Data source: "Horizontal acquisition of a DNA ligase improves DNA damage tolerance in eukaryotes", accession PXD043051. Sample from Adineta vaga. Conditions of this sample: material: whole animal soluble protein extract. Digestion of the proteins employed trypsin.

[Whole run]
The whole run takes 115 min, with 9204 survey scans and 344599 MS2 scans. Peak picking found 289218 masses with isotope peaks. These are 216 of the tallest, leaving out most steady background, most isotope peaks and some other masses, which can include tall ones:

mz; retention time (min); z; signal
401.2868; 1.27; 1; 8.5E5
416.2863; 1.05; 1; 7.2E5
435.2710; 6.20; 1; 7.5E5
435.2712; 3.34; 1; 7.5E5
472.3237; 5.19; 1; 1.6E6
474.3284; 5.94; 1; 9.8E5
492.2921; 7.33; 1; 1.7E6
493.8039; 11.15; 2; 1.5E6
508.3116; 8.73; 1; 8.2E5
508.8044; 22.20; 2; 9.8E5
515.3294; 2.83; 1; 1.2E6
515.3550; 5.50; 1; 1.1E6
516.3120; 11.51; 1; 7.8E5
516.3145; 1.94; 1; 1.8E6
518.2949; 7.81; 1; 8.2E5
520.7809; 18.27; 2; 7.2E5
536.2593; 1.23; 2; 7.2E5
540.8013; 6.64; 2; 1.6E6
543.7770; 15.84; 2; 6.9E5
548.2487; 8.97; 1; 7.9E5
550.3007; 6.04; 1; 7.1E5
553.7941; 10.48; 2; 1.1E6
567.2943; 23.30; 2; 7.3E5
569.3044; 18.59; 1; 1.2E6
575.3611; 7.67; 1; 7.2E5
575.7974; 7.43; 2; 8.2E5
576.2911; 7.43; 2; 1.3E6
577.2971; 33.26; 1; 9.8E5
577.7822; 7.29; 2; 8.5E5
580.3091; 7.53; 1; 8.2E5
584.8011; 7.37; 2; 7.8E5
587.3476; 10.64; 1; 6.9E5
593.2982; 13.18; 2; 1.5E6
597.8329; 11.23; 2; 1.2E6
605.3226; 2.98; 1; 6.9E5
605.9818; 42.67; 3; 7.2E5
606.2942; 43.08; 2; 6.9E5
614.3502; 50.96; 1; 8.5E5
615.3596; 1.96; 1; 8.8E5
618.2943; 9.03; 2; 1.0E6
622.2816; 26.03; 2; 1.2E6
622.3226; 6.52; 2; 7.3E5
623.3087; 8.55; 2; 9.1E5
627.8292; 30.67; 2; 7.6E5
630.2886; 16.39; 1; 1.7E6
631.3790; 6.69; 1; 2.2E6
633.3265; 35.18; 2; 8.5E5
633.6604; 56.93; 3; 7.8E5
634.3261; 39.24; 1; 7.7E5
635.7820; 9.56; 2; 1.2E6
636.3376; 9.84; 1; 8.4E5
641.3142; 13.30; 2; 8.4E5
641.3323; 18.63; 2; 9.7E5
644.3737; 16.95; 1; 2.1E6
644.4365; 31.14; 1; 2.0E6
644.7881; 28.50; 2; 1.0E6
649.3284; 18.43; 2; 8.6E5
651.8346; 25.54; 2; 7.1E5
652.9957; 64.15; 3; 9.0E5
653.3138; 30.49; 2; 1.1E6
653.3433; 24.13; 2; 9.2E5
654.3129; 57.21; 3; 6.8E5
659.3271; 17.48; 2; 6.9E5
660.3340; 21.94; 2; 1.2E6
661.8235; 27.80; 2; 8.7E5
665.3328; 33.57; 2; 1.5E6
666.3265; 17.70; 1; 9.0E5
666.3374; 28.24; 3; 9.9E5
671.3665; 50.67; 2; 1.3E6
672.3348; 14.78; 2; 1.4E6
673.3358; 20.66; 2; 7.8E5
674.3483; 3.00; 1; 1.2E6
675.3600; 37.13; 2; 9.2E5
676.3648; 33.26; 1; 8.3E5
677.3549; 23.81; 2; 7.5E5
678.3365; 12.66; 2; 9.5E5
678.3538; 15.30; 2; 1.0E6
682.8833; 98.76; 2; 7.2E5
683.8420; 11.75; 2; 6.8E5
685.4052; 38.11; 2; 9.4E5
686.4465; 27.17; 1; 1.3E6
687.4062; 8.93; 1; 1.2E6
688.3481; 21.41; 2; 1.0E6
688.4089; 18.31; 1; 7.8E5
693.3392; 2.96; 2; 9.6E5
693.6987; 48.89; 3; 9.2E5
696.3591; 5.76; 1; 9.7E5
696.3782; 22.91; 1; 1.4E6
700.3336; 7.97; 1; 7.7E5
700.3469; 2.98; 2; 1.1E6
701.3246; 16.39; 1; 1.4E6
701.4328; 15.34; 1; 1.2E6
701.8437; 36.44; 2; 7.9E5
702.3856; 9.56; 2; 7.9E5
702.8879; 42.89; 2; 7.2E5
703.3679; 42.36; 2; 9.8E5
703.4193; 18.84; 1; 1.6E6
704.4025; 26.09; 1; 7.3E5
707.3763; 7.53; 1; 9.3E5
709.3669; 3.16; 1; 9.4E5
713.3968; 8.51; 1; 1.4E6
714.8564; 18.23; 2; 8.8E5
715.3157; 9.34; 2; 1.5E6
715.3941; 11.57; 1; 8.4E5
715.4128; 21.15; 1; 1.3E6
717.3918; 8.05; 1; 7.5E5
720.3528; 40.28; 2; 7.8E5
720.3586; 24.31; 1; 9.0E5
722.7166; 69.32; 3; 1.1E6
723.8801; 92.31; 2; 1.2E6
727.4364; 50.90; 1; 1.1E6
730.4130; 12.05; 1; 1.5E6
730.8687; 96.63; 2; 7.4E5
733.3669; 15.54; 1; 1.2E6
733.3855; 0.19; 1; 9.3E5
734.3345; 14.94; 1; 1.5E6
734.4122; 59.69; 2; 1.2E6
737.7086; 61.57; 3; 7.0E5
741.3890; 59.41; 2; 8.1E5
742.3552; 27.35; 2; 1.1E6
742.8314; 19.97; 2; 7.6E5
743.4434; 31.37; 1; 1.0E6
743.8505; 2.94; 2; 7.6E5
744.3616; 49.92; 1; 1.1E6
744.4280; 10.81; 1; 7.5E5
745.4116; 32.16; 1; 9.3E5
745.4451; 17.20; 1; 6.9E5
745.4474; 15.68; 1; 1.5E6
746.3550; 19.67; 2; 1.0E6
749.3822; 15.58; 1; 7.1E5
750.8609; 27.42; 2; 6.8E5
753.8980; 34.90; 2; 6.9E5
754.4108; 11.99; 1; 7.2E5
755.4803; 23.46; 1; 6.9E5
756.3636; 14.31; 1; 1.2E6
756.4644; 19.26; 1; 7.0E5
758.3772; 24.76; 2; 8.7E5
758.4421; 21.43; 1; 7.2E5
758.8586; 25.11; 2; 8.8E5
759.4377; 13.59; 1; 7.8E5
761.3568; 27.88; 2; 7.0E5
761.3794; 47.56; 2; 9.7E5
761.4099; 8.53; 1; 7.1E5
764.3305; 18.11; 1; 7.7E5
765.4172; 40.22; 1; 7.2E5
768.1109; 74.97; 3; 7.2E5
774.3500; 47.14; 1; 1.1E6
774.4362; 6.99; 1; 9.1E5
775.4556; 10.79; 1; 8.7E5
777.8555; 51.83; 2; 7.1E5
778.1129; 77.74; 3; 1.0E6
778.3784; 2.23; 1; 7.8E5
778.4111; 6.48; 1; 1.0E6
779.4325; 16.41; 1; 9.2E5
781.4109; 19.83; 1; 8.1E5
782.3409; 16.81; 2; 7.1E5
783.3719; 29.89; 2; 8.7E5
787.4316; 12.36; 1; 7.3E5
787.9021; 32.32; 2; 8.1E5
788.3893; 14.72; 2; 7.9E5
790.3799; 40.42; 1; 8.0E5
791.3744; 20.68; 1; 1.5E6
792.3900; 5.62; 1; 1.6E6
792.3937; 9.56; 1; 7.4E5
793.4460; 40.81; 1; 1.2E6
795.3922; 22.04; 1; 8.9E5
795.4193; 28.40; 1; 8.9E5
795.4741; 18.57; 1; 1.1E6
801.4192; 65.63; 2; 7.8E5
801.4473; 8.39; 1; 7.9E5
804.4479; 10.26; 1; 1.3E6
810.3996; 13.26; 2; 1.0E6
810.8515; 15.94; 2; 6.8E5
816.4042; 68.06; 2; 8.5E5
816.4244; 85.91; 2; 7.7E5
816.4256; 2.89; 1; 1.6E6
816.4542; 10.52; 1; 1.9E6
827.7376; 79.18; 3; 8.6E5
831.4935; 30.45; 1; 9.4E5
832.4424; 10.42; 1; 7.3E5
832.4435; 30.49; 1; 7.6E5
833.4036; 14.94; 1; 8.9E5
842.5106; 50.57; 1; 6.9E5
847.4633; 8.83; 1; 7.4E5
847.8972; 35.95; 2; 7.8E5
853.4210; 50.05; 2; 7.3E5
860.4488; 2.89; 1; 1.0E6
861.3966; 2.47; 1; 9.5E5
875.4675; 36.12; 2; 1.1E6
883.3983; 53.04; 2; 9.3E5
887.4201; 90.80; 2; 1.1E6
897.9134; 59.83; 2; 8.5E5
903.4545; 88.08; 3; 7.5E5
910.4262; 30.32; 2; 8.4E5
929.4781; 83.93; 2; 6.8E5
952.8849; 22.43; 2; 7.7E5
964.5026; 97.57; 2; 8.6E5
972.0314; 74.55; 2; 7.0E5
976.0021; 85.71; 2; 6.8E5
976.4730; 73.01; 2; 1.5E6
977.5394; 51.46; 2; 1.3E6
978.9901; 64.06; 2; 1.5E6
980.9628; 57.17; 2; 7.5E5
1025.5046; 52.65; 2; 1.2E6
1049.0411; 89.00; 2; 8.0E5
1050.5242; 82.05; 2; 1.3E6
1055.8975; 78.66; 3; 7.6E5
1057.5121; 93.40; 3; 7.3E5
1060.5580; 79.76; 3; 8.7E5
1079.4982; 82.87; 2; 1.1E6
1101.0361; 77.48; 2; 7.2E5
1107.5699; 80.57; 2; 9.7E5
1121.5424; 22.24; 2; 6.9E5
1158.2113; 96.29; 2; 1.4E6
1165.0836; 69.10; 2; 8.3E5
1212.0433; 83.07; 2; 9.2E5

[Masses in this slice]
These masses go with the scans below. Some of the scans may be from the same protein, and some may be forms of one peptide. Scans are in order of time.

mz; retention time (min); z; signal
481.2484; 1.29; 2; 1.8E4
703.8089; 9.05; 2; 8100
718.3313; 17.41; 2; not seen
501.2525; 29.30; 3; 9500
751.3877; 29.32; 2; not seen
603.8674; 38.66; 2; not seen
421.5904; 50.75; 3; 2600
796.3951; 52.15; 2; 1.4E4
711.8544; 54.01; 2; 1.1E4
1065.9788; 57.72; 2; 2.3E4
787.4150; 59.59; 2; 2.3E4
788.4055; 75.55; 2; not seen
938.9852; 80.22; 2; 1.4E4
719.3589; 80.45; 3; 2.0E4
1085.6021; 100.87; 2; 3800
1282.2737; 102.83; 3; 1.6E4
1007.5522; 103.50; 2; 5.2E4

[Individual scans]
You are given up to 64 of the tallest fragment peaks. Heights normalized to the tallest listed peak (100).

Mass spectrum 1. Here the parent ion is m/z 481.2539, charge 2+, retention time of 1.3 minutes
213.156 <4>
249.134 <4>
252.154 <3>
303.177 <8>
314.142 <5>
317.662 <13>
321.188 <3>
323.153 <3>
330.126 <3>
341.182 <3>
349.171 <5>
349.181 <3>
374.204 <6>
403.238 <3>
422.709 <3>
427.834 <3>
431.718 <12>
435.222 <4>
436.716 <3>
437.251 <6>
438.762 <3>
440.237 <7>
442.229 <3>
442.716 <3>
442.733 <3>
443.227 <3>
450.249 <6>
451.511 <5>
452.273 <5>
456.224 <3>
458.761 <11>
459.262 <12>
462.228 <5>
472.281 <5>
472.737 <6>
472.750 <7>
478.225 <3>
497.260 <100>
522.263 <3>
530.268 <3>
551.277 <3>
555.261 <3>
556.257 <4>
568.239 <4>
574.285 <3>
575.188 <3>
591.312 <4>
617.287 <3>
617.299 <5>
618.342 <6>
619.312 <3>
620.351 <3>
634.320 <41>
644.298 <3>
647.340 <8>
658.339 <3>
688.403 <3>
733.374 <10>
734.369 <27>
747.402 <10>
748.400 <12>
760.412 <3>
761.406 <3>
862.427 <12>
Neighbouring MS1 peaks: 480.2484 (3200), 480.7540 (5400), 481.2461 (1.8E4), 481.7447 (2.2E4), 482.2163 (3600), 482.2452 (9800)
Ion assignments:
303.177  y2
440.237  y3
497.260  y4
249.134  y4^2
634.320  y5
317.662  y5^2
747.402  y6
374.204  y6^2
862.427  y7
431.718  y7^2
522.263  b5
617.287  y5-NH3
422.709  y7-H2O^2
472.737  prec-NH3^2
Rank 1: VDLHGHQR (confident)
Source protein: Coronin (EDS130_LOCUS12756, A0A814DMJ8, Adineta ricciae)

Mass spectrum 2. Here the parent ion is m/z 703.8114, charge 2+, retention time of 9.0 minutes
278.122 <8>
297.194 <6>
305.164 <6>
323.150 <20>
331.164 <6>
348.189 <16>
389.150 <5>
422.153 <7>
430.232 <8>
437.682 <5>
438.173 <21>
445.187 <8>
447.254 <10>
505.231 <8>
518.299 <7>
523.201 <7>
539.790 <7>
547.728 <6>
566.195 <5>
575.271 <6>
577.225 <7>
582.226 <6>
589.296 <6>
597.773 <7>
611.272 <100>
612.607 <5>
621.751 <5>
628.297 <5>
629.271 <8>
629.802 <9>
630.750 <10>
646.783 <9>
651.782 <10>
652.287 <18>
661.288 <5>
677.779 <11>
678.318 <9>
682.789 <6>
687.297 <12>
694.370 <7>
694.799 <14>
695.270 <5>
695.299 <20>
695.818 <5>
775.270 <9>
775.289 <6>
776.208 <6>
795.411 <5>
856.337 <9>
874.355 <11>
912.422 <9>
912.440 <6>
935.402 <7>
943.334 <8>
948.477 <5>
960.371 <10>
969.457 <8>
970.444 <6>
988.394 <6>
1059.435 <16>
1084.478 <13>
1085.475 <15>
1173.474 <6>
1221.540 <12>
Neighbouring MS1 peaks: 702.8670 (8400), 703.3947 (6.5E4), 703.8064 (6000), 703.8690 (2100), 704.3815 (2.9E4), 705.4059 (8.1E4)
Ion assignments:
348.189  y3
447.254  y4
518.299  y5
678.318  y6
912.422  y8
969.457  y9
1084.478  y10
1221.540  y11
611.272  y11^2
646.783  y12^2
323.150  b3
438.173  b4
582.226  b6
960.371  b9
1059.435  b10
1173.474  b11
630.750  b12^2
331.164  y3-NH3
430.232  y4-NH3
661.288  y6-NH3
943.334  b9-NH3
621.751  b12-H2O^2
694.799  prec-H2O^2
695.299  prec-NH3^2
445.187  internal C(cam)AVN
1085.475  y10 isotope
Rank 1: NAHDGSFC(cam)AVNSK (confident)
Source protein: Coronin (EDS130_LOCUS12756, A0A814DMJ8, Adineta ricciae)

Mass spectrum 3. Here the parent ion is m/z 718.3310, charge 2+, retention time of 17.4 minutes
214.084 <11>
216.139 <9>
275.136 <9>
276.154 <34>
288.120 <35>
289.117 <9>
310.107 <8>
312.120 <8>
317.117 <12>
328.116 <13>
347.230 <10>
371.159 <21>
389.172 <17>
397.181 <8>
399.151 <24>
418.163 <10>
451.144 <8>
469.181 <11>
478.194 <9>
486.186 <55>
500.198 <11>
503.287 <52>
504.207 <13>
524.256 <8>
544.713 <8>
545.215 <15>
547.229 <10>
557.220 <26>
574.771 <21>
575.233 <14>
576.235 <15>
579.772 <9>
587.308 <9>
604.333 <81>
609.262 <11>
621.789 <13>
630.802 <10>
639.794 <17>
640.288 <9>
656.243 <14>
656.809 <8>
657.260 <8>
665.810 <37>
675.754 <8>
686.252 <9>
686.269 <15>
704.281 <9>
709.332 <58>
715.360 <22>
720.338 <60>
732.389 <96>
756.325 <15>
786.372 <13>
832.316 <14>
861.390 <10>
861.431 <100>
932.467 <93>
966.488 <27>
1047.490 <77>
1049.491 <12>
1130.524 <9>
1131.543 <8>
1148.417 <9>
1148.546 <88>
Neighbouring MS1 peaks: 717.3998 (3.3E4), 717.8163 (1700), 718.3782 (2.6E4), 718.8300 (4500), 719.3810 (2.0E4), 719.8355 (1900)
Ion assignments:
276.154  y2
503.287  y4
604.333  y5
732.389  y6
861.431  y7
932.467  y8
1047.490  y9
524.256  y9^2
1148.546  y10
574.771  y10^2
288.120  b3
389.172  b4
575.233  b6
704.281  b7
832.316  b8
587.308  y5-NH3
715.360  y6-NH3
1130.524  y10-H2O
665.810  y12-H2O^2
371.159  b4-H2O
486.186  b5-H2O
557.220  b6-H2O
686.269  b7-H2O
709.332  prec-H2O^2
Rank 1: SAETDAEQTNIEK (confident)
Source protein: Calponin-homology (CH) domain-containing protein (EDS130_LOCUS1271, A0A813N4U5, Adineta ricciae)

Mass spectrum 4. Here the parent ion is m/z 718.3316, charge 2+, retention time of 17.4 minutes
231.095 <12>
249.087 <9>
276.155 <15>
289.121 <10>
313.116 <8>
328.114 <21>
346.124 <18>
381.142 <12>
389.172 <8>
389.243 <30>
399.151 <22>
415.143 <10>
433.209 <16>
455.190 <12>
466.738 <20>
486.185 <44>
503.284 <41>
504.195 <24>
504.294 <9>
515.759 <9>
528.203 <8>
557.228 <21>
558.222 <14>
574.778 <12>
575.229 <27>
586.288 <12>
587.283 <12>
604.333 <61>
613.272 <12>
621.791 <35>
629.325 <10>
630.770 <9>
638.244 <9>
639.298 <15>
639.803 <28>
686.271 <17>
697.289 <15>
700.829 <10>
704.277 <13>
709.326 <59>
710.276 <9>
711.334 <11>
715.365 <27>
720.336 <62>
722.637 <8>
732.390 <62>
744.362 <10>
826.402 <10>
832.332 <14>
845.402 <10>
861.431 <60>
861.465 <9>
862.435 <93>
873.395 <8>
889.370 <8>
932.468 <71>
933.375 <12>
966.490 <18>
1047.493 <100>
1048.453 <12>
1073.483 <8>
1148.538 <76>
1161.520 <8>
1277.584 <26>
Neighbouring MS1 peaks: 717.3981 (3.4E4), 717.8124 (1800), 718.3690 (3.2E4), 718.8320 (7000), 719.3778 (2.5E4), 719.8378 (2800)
Same precursor as scan 3 and at about the same time. Recurring here: that scan's y4, y5, y6, y7, y8, y9, y10 and y10^2.
Ion assignments:
276.155  y2
389.243  y3
503.284  y4
604.333  y5
732.390  y6
861.431  y7
932.468  y8
466.738  y8^2
1047.493  y9
1148.538  y10
574.778  y10^2
1277.584  y11
639.298  y11^2
389.172  b4
504.195  b5
575.229  b6
704.277  b7
832.332  b8
933.375  b9
715.365  y6-NH3
486.185  b5-H2O
557.228  b6-H2O
686.271  b7-H2O
709.326  prec-H2O^2
328.114  internal ETD-H2O
346.124  internal ETD
Rank 1: SAETDAEQTNIEK (confident)
Source protein: Calponin-homology (CH) domain-containing protein (EDS130_LOCUS1271, A0A813N4U5, Adineta ricciae)

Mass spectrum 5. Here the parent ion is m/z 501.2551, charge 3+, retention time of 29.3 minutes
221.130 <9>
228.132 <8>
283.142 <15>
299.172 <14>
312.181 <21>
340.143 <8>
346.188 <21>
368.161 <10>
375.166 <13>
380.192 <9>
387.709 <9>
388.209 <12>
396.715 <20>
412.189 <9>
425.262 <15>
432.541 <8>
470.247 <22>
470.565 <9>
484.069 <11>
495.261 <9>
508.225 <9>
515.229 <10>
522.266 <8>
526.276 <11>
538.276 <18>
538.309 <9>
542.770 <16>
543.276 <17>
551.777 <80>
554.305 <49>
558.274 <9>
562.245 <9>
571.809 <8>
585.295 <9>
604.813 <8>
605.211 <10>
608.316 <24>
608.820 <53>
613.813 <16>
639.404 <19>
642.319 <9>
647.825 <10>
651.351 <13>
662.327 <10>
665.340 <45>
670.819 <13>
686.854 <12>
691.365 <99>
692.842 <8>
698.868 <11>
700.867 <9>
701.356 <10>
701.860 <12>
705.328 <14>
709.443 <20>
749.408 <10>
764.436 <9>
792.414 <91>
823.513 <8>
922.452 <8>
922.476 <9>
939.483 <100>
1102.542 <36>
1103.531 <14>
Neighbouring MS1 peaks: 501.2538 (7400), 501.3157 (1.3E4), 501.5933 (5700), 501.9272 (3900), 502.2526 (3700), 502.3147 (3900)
Ion assignments:
312.181  y2
425.262  y3
554.305  y4
691.365  y5
346.188  y5^2
792.414  y6
396.715  y6^2
939.483  y7
470.247  y7^2
1102.542  y8
551.777  y8^2
608.316  y9^2
665.340  y10^2
700.867  y11^2
387.709  y6-H2O^2
922.452  y7-NH3
542.770  y8-H2O^2
495.261  prec-H2O^3
299.172  internal ANI
368.161  internal THE
380.192  internal HEL
412.189  internal YFT
515.229  internal FTHE
543.276  y8-H2O^2 isotope
Rank 1: TANIYFTHELHR (confident)
Source protein: Retinol dehydrogenase 12 (IZO911_LOCUS27829, A0A814VCZ1, Adineta steineri)

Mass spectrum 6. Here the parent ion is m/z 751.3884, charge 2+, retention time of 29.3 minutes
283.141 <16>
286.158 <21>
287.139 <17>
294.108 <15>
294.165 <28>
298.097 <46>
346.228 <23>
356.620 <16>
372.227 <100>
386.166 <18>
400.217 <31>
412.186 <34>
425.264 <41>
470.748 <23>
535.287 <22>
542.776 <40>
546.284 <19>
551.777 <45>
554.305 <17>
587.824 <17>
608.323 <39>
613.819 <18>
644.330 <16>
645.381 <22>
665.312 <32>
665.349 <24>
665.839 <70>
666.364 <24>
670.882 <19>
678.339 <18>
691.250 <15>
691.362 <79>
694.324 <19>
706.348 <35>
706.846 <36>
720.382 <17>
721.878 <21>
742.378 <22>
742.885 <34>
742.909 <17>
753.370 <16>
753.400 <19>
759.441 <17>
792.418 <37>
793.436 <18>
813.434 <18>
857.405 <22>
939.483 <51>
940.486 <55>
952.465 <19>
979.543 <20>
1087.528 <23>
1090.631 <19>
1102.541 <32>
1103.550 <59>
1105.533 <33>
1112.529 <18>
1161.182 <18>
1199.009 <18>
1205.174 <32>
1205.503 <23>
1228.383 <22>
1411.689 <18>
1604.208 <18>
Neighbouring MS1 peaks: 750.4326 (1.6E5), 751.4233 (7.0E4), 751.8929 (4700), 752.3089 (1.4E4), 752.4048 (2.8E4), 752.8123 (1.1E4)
Same neutral mass as scan 5, at another charge and at about the same time. The peaks in common include that scan's y4, y5, y6, y7, y8, y8^2, y9^2 and y10^2.
Ion assignments:
425.264  y3
554.305  y4
691.362  y5
792.418  y6
939.483  y7
1102.541  y8
551.777  y8^2
608.323  y9^2
665.349  y10^2
287.139  b3
400.217  b4
542.776  y8-H2O^2
372.227  a4
742.378  prec-H2O^2
412.186  internal YFT
742.885  prec-H2O^2 isotope
940.486  y7 isotope
Rank 1: TANIYFTHELHR (confident)
Source protein: Retinol dehydrogenase 12 (IZO911_LOCUS27829, A0A814VCZ1, Adineta steineri)

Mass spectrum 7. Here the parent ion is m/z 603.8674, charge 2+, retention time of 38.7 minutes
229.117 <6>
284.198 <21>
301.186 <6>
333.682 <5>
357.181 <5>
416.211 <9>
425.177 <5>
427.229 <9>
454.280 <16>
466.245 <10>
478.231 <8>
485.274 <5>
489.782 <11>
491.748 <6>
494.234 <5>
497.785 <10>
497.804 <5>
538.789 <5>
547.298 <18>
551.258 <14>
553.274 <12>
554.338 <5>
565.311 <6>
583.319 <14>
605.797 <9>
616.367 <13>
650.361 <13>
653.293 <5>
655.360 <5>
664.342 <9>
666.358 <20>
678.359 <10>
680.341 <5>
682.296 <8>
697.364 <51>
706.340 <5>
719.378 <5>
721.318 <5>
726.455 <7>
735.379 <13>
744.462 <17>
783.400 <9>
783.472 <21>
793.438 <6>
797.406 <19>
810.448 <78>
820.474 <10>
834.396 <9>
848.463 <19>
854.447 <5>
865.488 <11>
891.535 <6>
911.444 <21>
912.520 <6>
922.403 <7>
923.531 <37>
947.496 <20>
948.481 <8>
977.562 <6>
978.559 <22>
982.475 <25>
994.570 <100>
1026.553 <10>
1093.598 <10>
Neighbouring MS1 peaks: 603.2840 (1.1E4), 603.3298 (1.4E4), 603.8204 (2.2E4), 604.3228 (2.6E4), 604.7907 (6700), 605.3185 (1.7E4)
Ion assignments:
454.280  y4
583.319  y5
697.364  y6
810.448  y7
923.531  y8
994.570  y9
497.785  y9^2
554.338  y10^2
284.198  b3
565.311  y5-H2O
680.341  y6-NH3
494.234  internal LNEH
Rank 1: VIAILNEHGIK (confident)
Source protein: Calponin-homology (CH) domain-containing protein (EDS130_LOCUS1271, A0A813N4U5, Adineta ricciae)

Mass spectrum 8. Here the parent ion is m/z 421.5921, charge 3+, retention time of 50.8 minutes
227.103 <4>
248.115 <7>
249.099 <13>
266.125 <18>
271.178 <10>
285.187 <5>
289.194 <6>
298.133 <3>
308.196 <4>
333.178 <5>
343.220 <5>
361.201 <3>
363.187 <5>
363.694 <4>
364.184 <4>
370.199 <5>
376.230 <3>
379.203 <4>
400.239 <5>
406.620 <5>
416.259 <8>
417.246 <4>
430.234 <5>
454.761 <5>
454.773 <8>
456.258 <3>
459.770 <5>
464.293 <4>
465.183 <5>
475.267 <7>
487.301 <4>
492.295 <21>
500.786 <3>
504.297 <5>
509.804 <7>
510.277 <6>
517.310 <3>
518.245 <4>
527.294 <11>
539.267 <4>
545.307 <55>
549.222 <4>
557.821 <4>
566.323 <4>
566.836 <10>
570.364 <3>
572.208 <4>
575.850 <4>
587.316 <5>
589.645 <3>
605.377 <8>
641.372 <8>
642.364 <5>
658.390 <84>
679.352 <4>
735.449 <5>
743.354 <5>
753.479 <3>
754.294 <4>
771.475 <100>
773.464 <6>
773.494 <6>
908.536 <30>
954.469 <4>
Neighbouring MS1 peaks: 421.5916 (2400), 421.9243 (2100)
Ion assignments:
416.259  y3
545.307  y4
658.390  y5
771.475  y6
379.203  b3
492.295  b4
605.377  b5
271.178  y2-NH3
527.294  y4-H2O
641.372  y5-NH3
361.201  b3-H2O
475.267  b4-NH3
Rank 1: HLQILLEQLR (tentative); HQLILLEQLR (doubtful)
Source protein: NAD(P)(+)--arginine ADP-ribosyltransferase (XAT740_LOCUS35041, A0A815M0A9, Adineta ricciae), if the peptide is right

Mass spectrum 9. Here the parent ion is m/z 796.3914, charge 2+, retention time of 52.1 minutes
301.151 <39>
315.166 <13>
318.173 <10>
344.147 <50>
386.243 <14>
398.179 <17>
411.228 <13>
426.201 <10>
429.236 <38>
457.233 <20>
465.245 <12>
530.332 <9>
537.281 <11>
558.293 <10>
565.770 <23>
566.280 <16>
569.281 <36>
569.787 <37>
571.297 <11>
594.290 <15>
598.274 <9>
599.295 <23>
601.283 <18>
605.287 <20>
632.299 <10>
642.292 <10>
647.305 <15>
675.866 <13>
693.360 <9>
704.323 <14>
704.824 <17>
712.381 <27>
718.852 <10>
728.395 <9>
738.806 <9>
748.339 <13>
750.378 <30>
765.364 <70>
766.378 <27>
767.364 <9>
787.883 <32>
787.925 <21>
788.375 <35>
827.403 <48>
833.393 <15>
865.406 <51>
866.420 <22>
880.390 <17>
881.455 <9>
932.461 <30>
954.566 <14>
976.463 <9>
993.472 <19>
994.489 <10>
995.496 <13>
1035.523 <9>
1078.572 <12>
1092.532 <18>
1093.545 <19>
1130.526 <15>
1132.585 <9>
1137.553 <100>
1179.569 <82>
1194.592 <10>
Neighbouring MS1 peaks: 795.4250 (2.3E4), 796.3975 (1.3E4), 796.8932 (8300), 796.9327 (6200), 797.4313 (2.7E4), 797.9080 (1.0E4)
Ion assignments: -
Rank 1: no confident match

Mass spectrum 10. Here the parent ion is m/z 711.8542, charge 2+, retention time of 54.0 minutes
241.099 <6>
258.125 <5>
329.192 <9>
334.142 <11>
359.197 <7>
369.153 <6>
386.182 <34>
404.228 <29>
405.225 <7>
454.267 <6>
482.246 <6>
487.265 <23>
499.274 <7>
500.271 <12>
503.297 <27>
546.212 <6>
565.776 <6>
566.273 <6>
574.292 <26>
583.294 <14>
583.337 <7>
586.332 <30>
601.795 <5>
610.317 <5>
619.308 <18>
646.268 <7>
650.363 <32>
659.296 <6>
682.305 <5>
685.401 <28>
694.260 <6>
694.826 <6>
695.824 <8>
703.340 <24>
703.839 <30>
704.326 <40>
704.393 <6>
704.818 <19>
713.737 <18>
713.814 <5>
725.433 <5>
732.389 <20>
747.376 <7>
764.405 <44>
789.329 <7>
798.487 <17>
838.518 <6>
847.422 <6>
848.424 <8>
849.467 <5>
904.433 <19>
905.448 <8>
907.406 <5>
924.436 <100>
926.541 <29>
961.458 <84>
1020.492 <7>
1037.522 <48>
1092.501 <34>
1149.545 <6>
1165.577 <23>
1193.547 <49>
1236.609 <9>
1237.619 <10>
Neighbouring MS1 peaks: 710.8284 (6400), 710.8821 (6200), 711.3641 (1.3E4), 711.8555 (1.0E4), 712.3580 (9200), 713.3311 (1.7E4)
Ion assignments:
404.228  y3
503.297  y4
650.363  y5
764.405  y6
924.436  y7
1037.522  y8
1165.577  y9
583.294  y9^2
1236.609  y10
258.125  b2
386.182  b3
499.274  b4
659.296  b5
747.376  y6-NH3
907.406  y7-NH3
1020.492  y8-NH3
574.292  y9-H2O^2
369.153  b3-NH3
482.246  b4-NH3
703.340  prec-NH3^2
703.839  prec-NH3^2 isotope
1237.619  y10 isotope
Rank 1: WAQIC(cam)NFVQTR (confident)
Source protein: Calponin-homology (CH) domain-containing protein (EDS130_LOCUS1271, A0A813N4U5, Adineta ricciae)

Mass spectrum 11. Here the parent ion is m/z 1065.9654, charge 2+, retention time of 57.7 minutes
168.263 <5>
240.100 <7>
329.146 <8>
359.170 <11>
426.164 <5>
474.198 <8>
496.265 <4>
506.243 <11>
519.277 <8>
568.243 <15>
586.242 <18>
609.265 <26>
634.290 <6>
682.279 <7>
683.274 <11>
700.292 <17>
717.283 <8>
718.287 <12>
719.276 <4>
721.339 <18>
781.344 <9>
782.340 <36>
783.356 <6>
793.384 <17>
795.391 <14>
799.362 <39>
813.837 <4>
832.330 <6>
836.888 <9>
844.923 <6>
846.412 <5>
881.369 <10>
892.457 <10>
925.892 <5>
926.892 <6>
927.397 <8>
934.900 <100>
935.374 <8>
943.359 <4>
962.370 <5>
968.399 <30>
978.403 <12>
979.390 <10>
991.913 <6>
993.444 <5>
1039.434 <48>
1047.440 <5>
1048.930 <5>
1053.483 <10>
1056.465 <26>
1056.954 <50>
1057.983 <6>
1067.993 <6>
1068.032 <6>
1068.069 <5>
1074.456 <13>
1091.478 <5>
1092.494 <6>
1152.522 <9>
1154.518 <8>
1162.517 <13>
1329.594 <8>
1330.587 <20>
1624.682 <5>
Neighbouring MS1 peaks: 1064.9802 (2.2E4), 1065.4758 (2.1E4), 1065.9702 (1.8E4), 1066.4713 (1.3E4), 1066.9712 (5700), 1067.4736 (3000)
Ion assignments:
519.277  y5
721.339  y7
881.369  y8
968.399  y9
1039.434  y10
1152.522  y11
1624.682  y15
934.900  y17^2
991.913  y18^2
359.170  b3
506.243  b4
978.403  b8
1091.478  b9
1162.517  b10
568.243  y11-NH3^2
925.892  y17-H2O^2
718.287  b6-NH3
832.330  b7-NH3
1074.456  b9-NH3
1056.465  prec-H2O^2
1056.954  prec-NH3^2
474.198  internal PFND
717.283  internal PFNDNE
Rank 1: FNPFNDNEIASC(cam)SDDGTVK isolated at M+1 (confident)
Source protein: Coronin (EDS130_LOCUS12756, A0A814DMJ8, Adineta ricciae)

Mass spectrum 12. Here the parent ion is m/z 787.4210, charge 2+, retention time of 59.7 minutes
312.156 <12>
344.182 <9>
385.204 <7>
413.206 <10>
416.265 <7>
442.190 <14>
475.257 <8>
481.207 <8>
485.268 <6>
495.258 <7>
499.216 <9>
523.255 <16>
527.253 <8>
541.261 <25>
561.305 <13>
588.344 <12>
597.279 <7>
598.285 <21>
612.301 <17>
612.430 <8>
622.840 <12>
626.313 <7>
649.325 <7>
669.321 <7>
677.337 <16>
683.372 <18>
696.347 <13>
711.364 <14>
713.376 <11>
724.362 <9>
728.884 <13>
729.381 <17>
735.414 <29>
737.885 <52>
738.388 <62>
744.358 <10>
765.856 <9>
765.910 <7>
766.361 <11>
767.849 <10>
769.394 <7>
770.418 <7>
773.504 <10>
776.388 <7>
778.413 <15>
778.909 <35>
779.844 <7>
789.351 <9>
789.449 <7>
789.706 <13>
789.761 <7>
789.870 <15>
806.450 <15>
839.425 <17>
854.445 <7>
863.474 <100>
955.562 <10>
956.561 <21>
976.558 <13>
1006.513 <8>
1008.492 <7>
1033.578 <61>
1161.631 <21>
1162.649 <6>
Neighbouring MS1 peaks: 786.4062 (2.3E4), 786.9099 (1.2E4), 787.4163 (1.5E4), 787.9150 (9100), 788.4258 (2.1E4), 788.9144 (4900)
Ion assignments:
416.265  y3
588.344  y5
735.414  y6
806.450  y7
863.474  y8
976.558  y9
1033.578  y10
1161.631  y11
737.885  y14^2
312.156  b3
413.206  b4
541.261  b5
598.285  b6
711.364  b7
839.425  b9
622.840  y12-H2O^2
728.884  y14-H2O^2
523.255  b5-H2O
683.372  a7
778.413  prec-H2O^2
778.909  prec-NH3^2
442.190  internal PDTQ
499.216  internal PDTQG
612.301  internal PDTQGI
729.381  y14-H2O^2 isotope
738.388  y14^2 isotope
Rank 1: VPDTQGIGAFTALQR (confident)
Source protein: Peptidase S9 prolyl oligopeptidase catalytic domain-containing protein (QVE165_LOCUS23850, A0A814TSH5, Adineta steineri)

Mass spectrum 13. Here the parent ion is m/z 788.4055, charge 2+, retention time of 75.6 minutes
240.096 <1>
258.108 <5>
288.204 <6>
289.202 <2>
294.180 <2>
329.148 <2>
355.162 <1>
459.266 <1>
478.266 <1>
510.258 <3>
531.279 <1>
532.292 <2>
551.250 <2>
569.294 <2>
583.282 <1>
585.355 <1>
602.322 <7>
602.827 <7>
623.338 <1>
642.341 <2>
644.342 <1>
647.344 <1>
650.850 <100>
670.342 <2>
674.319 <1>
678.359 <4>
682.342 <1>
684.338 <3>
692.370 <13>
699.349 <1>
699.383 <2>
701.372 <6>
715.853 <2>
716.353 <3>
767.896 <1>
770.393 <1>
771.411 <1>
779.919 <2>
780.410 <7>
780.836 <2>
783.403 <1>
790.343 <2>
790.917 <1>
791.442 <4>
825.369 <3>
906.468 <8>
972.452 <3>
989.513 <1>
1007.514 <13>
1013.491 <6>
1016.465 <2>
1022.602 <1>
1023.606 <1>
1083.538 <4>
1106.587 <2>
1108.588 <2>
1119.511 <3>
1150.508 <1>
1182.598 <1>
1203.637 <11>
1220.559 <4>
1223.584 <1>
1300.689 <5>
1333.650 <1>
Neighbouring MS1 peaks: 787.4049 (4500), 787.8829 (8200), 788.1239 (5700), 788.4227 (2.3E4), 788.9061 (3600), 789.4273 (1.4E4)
Ion assignments:
288.204  y2
678.359  y5
791.442  y6
906.468  y7
1007.514  y8
1106.587  y9
1203.637  y10
602.322  y10^2
1300.689  y11
650.850  y11^2
701.372  y12^2
569.294  b6
670.342  b7
989.513  y8-H2O
642.341  y11-NH3^2
692.370  y12-H2O^2
258.108  b3-H2O
355.162  b4-H2O
294.180  internal PPV
510.258  internal PPVTD
623.338  internal PPVTDL
602.827  y10^2 isotope
Rank 1: SSTPPVTDLFQDLR (confident)
Source protein: Calponin-homology (CH) domain-containing protein (EDS130_LOCUS1271, A0A813N4U5, Adineta ricciae)
Likely interfering peptide: FPITFFQTEYER, 2+, precursor 789.39. Ions: y6 825.369, y8 1119.511, y9 1220.559, y10 1333.650

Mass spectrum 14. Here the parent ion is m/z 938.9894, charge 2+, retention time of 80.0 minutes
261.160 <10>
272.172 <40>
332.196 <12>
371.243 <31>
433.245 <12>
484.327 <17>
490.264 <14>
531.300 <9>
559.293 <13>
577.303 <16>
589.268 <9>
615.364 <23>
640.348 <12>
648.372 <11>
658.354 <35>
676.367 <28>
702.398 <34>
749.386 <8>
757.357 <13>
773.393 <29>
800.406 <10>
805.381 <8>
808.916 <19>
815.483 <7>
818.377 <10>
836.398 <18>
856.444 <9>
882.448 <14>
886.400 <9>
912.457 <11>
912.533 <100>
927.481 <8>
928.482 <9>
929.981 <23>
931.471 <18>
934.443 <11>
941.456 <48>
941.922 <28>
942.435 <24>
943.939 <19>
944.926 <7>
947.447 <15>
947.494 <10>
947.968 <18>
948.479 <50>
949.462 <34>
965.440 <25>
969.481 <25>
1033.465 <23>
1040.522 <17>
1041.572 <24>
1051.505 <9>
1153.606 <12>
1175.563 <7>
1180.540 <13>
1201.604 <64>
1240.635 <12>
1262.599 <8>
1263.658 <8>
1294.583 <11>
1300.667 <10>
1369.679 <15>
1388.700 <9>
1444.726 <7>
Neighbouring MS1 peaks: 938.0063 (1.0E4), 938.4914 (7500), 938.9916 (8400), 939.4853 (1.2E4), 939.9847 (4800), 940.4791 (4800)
Ion assignments:
272.172  y2
371.243  y3
484.327  y4
615.364  y5
702.398  y6
815.483  y7
912.533  y8
1041.572  y9
1201.604  y10
1300.667  y11
1444.726  y13
773.393  y14^2
808.916  y15^2
882.448  y16^2
261.160  b2
332.196  b3
433.245  b4
490.264  b5
577.303  b6
676.367  b7
836.398  b8
965.440  b9
1175.563  b11
1262.599  b12
1369.679  y12-H2O
800.406  y15-NH3^2
559.293  b6-H2O
658.354  b7-H2O
818.377  b8-H2O
648.372  a7
929.981  prec-H2O^2
Rank 1: LFATGSVC(cam)EPISMIVPR (confident)
Source protein: Coronin (EDS130_LOCUS12756, A0A814DMJ8, Adineta ricciae)

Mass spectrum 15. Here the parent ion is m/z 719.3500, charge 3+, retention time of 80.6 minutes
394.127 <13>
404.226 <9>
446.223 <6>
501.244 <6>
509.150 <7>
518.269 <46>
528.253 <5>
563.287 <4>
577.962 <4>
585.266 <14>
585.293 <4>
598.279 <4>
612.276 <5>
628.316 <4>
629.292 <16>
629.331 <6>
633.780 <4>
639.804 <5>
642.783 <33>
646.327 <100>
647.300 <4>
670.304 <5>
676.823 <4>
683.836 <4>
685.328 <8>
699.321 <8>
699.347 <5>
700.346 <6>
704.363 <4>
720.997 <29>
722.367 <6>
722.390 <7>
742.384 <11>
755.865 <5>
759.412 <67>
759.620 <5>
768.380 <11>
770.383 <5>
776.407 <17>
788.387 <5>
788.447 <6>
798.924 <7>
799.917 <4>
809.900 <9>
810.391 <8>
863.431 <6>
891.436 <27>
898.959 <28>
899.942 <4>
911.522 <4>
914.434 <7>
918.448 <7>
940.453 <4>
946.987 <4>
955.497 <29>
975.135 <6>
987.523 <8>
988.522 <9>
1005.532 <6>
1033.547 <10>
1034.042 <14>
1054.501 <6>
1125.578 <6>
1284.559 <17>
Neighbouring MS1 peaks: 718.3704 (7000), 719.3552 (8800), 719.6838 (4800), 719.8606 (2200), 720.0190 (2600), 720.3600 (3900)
Ion assignments:
404.226  y4
518.269  y5
646.327  y6
759.412  y7
987.523  y9
776.407  b6
891.436  b7
446.223  b7^2
1054.501  b8
585.266  b9^2
1284.559  b10
642.783  b10^2
699.321  b11^2
755.865  b12^2
501.244  y5-NH3
628.316  y6-H2O
742.384  y7-NH3
633.780  b10-H2O^2
394.127  internal DYD
509.150  internal DYDD
988.522  y9 isotope
Rank 1: FRPDLFDYDDILQNASAR (confident)
Source protein: Calponin-homology (CH) domain-containing protein (EDS130_LOCUS1271, A0A813N4U5, Adineta ricciae)

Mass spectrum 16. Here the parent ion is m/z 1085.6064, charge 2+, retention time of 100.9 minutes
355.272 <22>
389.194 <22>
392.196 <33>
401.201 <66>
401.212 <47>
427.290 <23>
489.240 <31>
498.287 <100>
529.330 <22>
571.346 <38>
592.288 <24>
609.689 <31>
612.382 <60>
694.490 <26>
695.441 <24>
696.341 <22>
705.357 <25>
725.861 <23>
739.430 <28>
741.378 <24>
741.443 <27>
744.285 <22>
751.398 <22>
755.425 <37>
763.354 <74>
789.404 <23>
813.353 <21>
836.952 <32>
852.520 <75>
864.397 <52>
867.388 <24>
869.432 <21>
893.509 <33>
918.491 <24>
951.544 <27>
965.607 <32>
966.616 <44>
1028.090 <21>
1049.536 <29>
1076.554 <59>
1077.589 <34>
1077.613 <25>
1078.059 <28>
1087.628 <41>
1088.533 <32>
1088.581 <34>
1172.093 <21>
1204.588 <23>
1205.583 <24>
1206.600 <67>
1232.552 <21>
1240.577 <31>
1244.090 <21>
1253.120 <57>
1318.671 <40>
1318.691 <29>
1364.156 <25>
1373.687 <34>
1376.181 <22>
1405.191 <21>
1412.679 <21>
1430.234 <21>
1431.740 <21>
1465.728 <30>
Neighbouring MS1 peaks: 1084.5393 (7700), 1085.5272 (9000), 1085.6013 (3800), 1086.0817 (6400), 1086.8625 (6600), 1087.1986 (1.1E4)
Ion assignments:
592.288  y4
763.354  y6
864.397  y7
1076.554  y9
1205.583  y10
1318.671  y11
1431.740  y12
836.952  y14^2
893.509  y15^2
1028.090  y18^2
498.287  b5
739.430  b7
852.520  b8
965.607  b9
1077.613  b10-NH3
Rank 1: DGVILLQLLEVLTGNEC(cam)KR (confident)
Source protein: Calponin-homology (CH) domain-containing protein (EDS130_LOCUS1271, A0A813N4U5, Adineta ricciae)

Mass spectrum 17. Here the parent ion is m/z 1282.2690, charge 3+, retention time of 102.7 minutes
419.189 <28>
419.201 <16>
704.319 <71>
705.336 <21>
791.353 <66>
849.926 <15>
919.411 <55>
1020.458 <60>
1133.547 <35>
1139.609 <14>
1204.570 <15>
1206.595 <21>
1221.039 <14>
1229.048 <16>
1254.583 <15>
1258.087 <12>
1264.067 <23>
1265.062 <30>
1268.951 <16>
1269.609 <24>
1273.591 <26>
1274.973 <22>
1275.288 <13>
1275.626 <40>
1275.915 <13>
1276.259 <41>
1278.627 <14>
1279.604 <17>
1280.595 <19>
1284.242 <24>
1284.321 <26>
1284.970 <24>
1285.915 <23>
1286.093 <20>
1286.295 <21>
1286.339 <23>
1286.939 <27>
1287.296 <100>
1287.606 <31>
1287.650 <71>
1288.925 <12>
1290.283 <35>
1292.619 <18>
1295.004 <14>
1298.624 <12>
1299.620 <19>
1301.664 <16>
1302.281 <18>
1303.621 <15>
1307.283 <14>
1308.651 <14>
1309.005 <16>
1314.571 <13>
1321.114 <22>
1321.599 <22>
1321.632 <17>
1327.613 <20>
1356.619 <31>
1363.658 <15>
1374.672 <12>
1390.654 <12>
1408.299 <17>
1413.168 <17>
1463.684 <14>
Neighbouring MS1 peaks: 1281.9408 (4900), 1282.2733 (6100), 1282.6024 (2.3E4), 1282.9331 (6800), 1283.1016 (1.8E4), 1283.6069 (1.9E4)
Ion assignments: -
Rank 1: no reliable match

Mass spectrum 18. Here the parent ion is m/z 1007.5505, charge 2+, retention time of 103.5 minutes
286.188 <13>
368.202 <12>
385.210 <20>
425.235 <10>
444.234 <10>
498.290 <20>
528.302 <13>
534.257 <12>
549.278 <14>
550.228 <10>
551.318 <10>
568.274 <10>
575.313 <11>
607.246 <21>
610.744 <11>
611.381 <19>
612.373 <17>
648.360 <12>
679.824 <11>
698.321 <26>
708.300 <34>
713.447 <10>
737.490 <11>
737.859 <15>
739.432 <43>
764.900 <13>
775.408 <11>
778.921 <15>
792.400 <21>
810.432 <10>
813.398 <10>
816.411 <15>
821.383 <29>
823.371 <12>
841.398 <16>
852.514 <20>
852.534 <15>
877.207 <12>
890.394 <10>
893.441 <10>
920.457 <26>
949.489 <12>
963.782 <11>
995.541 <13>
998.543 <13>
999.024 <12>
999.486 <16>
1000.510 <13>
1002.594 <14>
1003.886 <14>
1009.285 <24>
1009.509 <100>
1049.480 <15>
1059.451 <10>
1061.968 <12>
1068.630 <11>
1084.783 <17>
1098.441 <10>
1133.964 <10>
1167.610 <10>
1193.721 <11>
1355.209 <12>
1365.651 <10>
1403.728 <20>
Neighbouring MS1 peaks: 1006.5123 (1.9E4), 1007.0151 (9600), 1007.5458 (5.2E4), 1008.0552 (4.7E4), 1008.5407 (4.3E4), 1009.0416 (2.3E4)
Relative to scan 16, the neutral mass is about 156.11 Da lighter. Shared peaks include scan 16's b5, b7 and b8. Moved by the same mass: that scan's y6 to 607.246 (y5 here), y7 to 708.300 (y6 here), y9 to 920.457 (y8 here), y10 to 1049.480 (y9 here).
Ion assignments:
550.228  y4
607.246  y5
708.300  y6
821.383  y7
920.457  y8
1049.480  y9
1403.728  y12
385.210  b4
498.290  b5
611.381  b6
739.432  b7
852.514  b8
1193.721  b11
998.543  prec-H2O^2
999.024  prec-NH3^2
Rank 1: DGVILLQLLEVLTGNEC(cam)K (confident)
Source protein: Calponin-homology (CH) domain-containing protein (EDS130_LOCUS1271, A0A813N4U5, Adineta ricciae)

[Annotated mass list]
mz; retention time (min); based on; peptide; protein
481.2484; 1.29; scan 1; VDLHGHQR; Coronin (A0A814DMJ8)
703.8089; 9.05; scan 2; NAHDGSFC(cam)AVNSK; Coronin (A0A814DMJ8)
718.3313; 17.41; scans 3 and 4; SAETDAEQTNIEK; Calponin-homology (CH) domain-containing protein (A0A813N4U5)
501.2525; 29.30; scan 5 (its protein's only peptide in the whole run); TANIYFTHELHR; Retinol dehydrogenase 12 (A0A814VCZ1) (rests on one peptide)
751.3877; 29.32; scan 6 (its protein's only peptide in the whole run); TANIYFTHELHR; Retinol dehydrogenase 12 (A0A814VCZ1) (rests on one peptide)
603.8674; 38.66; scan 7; VIAILNEHGIK; Calponin-homology (CH) domain-containing protein (A0A813N4U5)
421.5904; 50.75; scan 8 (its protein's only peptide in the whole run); HLQILLEQLR (uncertain); NAD(P)(+)--arginine ADP-ribosyltransferase (A0A815M0A9), if the peptide is right (rests on one peptide)
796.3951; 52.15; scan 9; not assigned; -
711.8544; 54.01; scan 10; WAQIC(cam)NFVQTR; Calponin-homology (CH) domain-containing protein (A0A813N4U5)
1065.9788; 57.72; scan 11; FNPFNDNEIASC(cam)SDDGTVK isolated at M+1; Coronin (A0A814DMJ8)
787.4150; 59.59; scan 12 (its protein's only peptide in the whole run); VPDTQGIGAFTALQR; Peptidase S9 prolyl oligopeptidase catalytic domain-containing protein (A0A814TSH5) (rests on one peptide)
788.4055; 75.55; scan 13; SSTPPVTDLFQDLR; Calponin-homology (CH) domain-containing protein (A0A813N4U5)
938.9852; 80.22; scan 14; LFATGSVC(cam)EPISMIVPR; Coronin (A0A814DMJ8)
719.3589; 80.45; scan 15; FRPDLFDYDDILQNASAR; Calponin-homology (CH) domain-containing protein (A0A813N4U5)
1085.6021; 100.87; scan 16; DGVILLQLLEVLTGNEC(cam)KR; Calponin-homology (CH) domain-containing protein (A0A813N4U5)
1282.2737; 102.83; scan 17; not assigned; -
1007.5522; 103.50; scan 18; DGVILLQLLEVLTGNEC(cam)K; Calponin-homology (CH) domain-containing protein (A0A813N4U5)

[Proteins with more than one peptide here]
- Scans 1, 2, 11 and 14: 4 peptides of Coronin (EDS130_LOCUS12756, A0A814DMJ8, Adineta ricciae). These scans cover residues 39-51, 95-113, 131-138 and 345-361 of its 799 residues.
- Scans 3, 4, 7, 10, 13, 15, 16 and 18: 7 peptides of Calponin-homology (CH) domain-containing protein (EDS130_LOCUS1271, A0A813N4U5, Adineta ricciae). These scans cover residues 61-93, 109-119, 155-167, 205-222 and 525-535 of its 841 residues.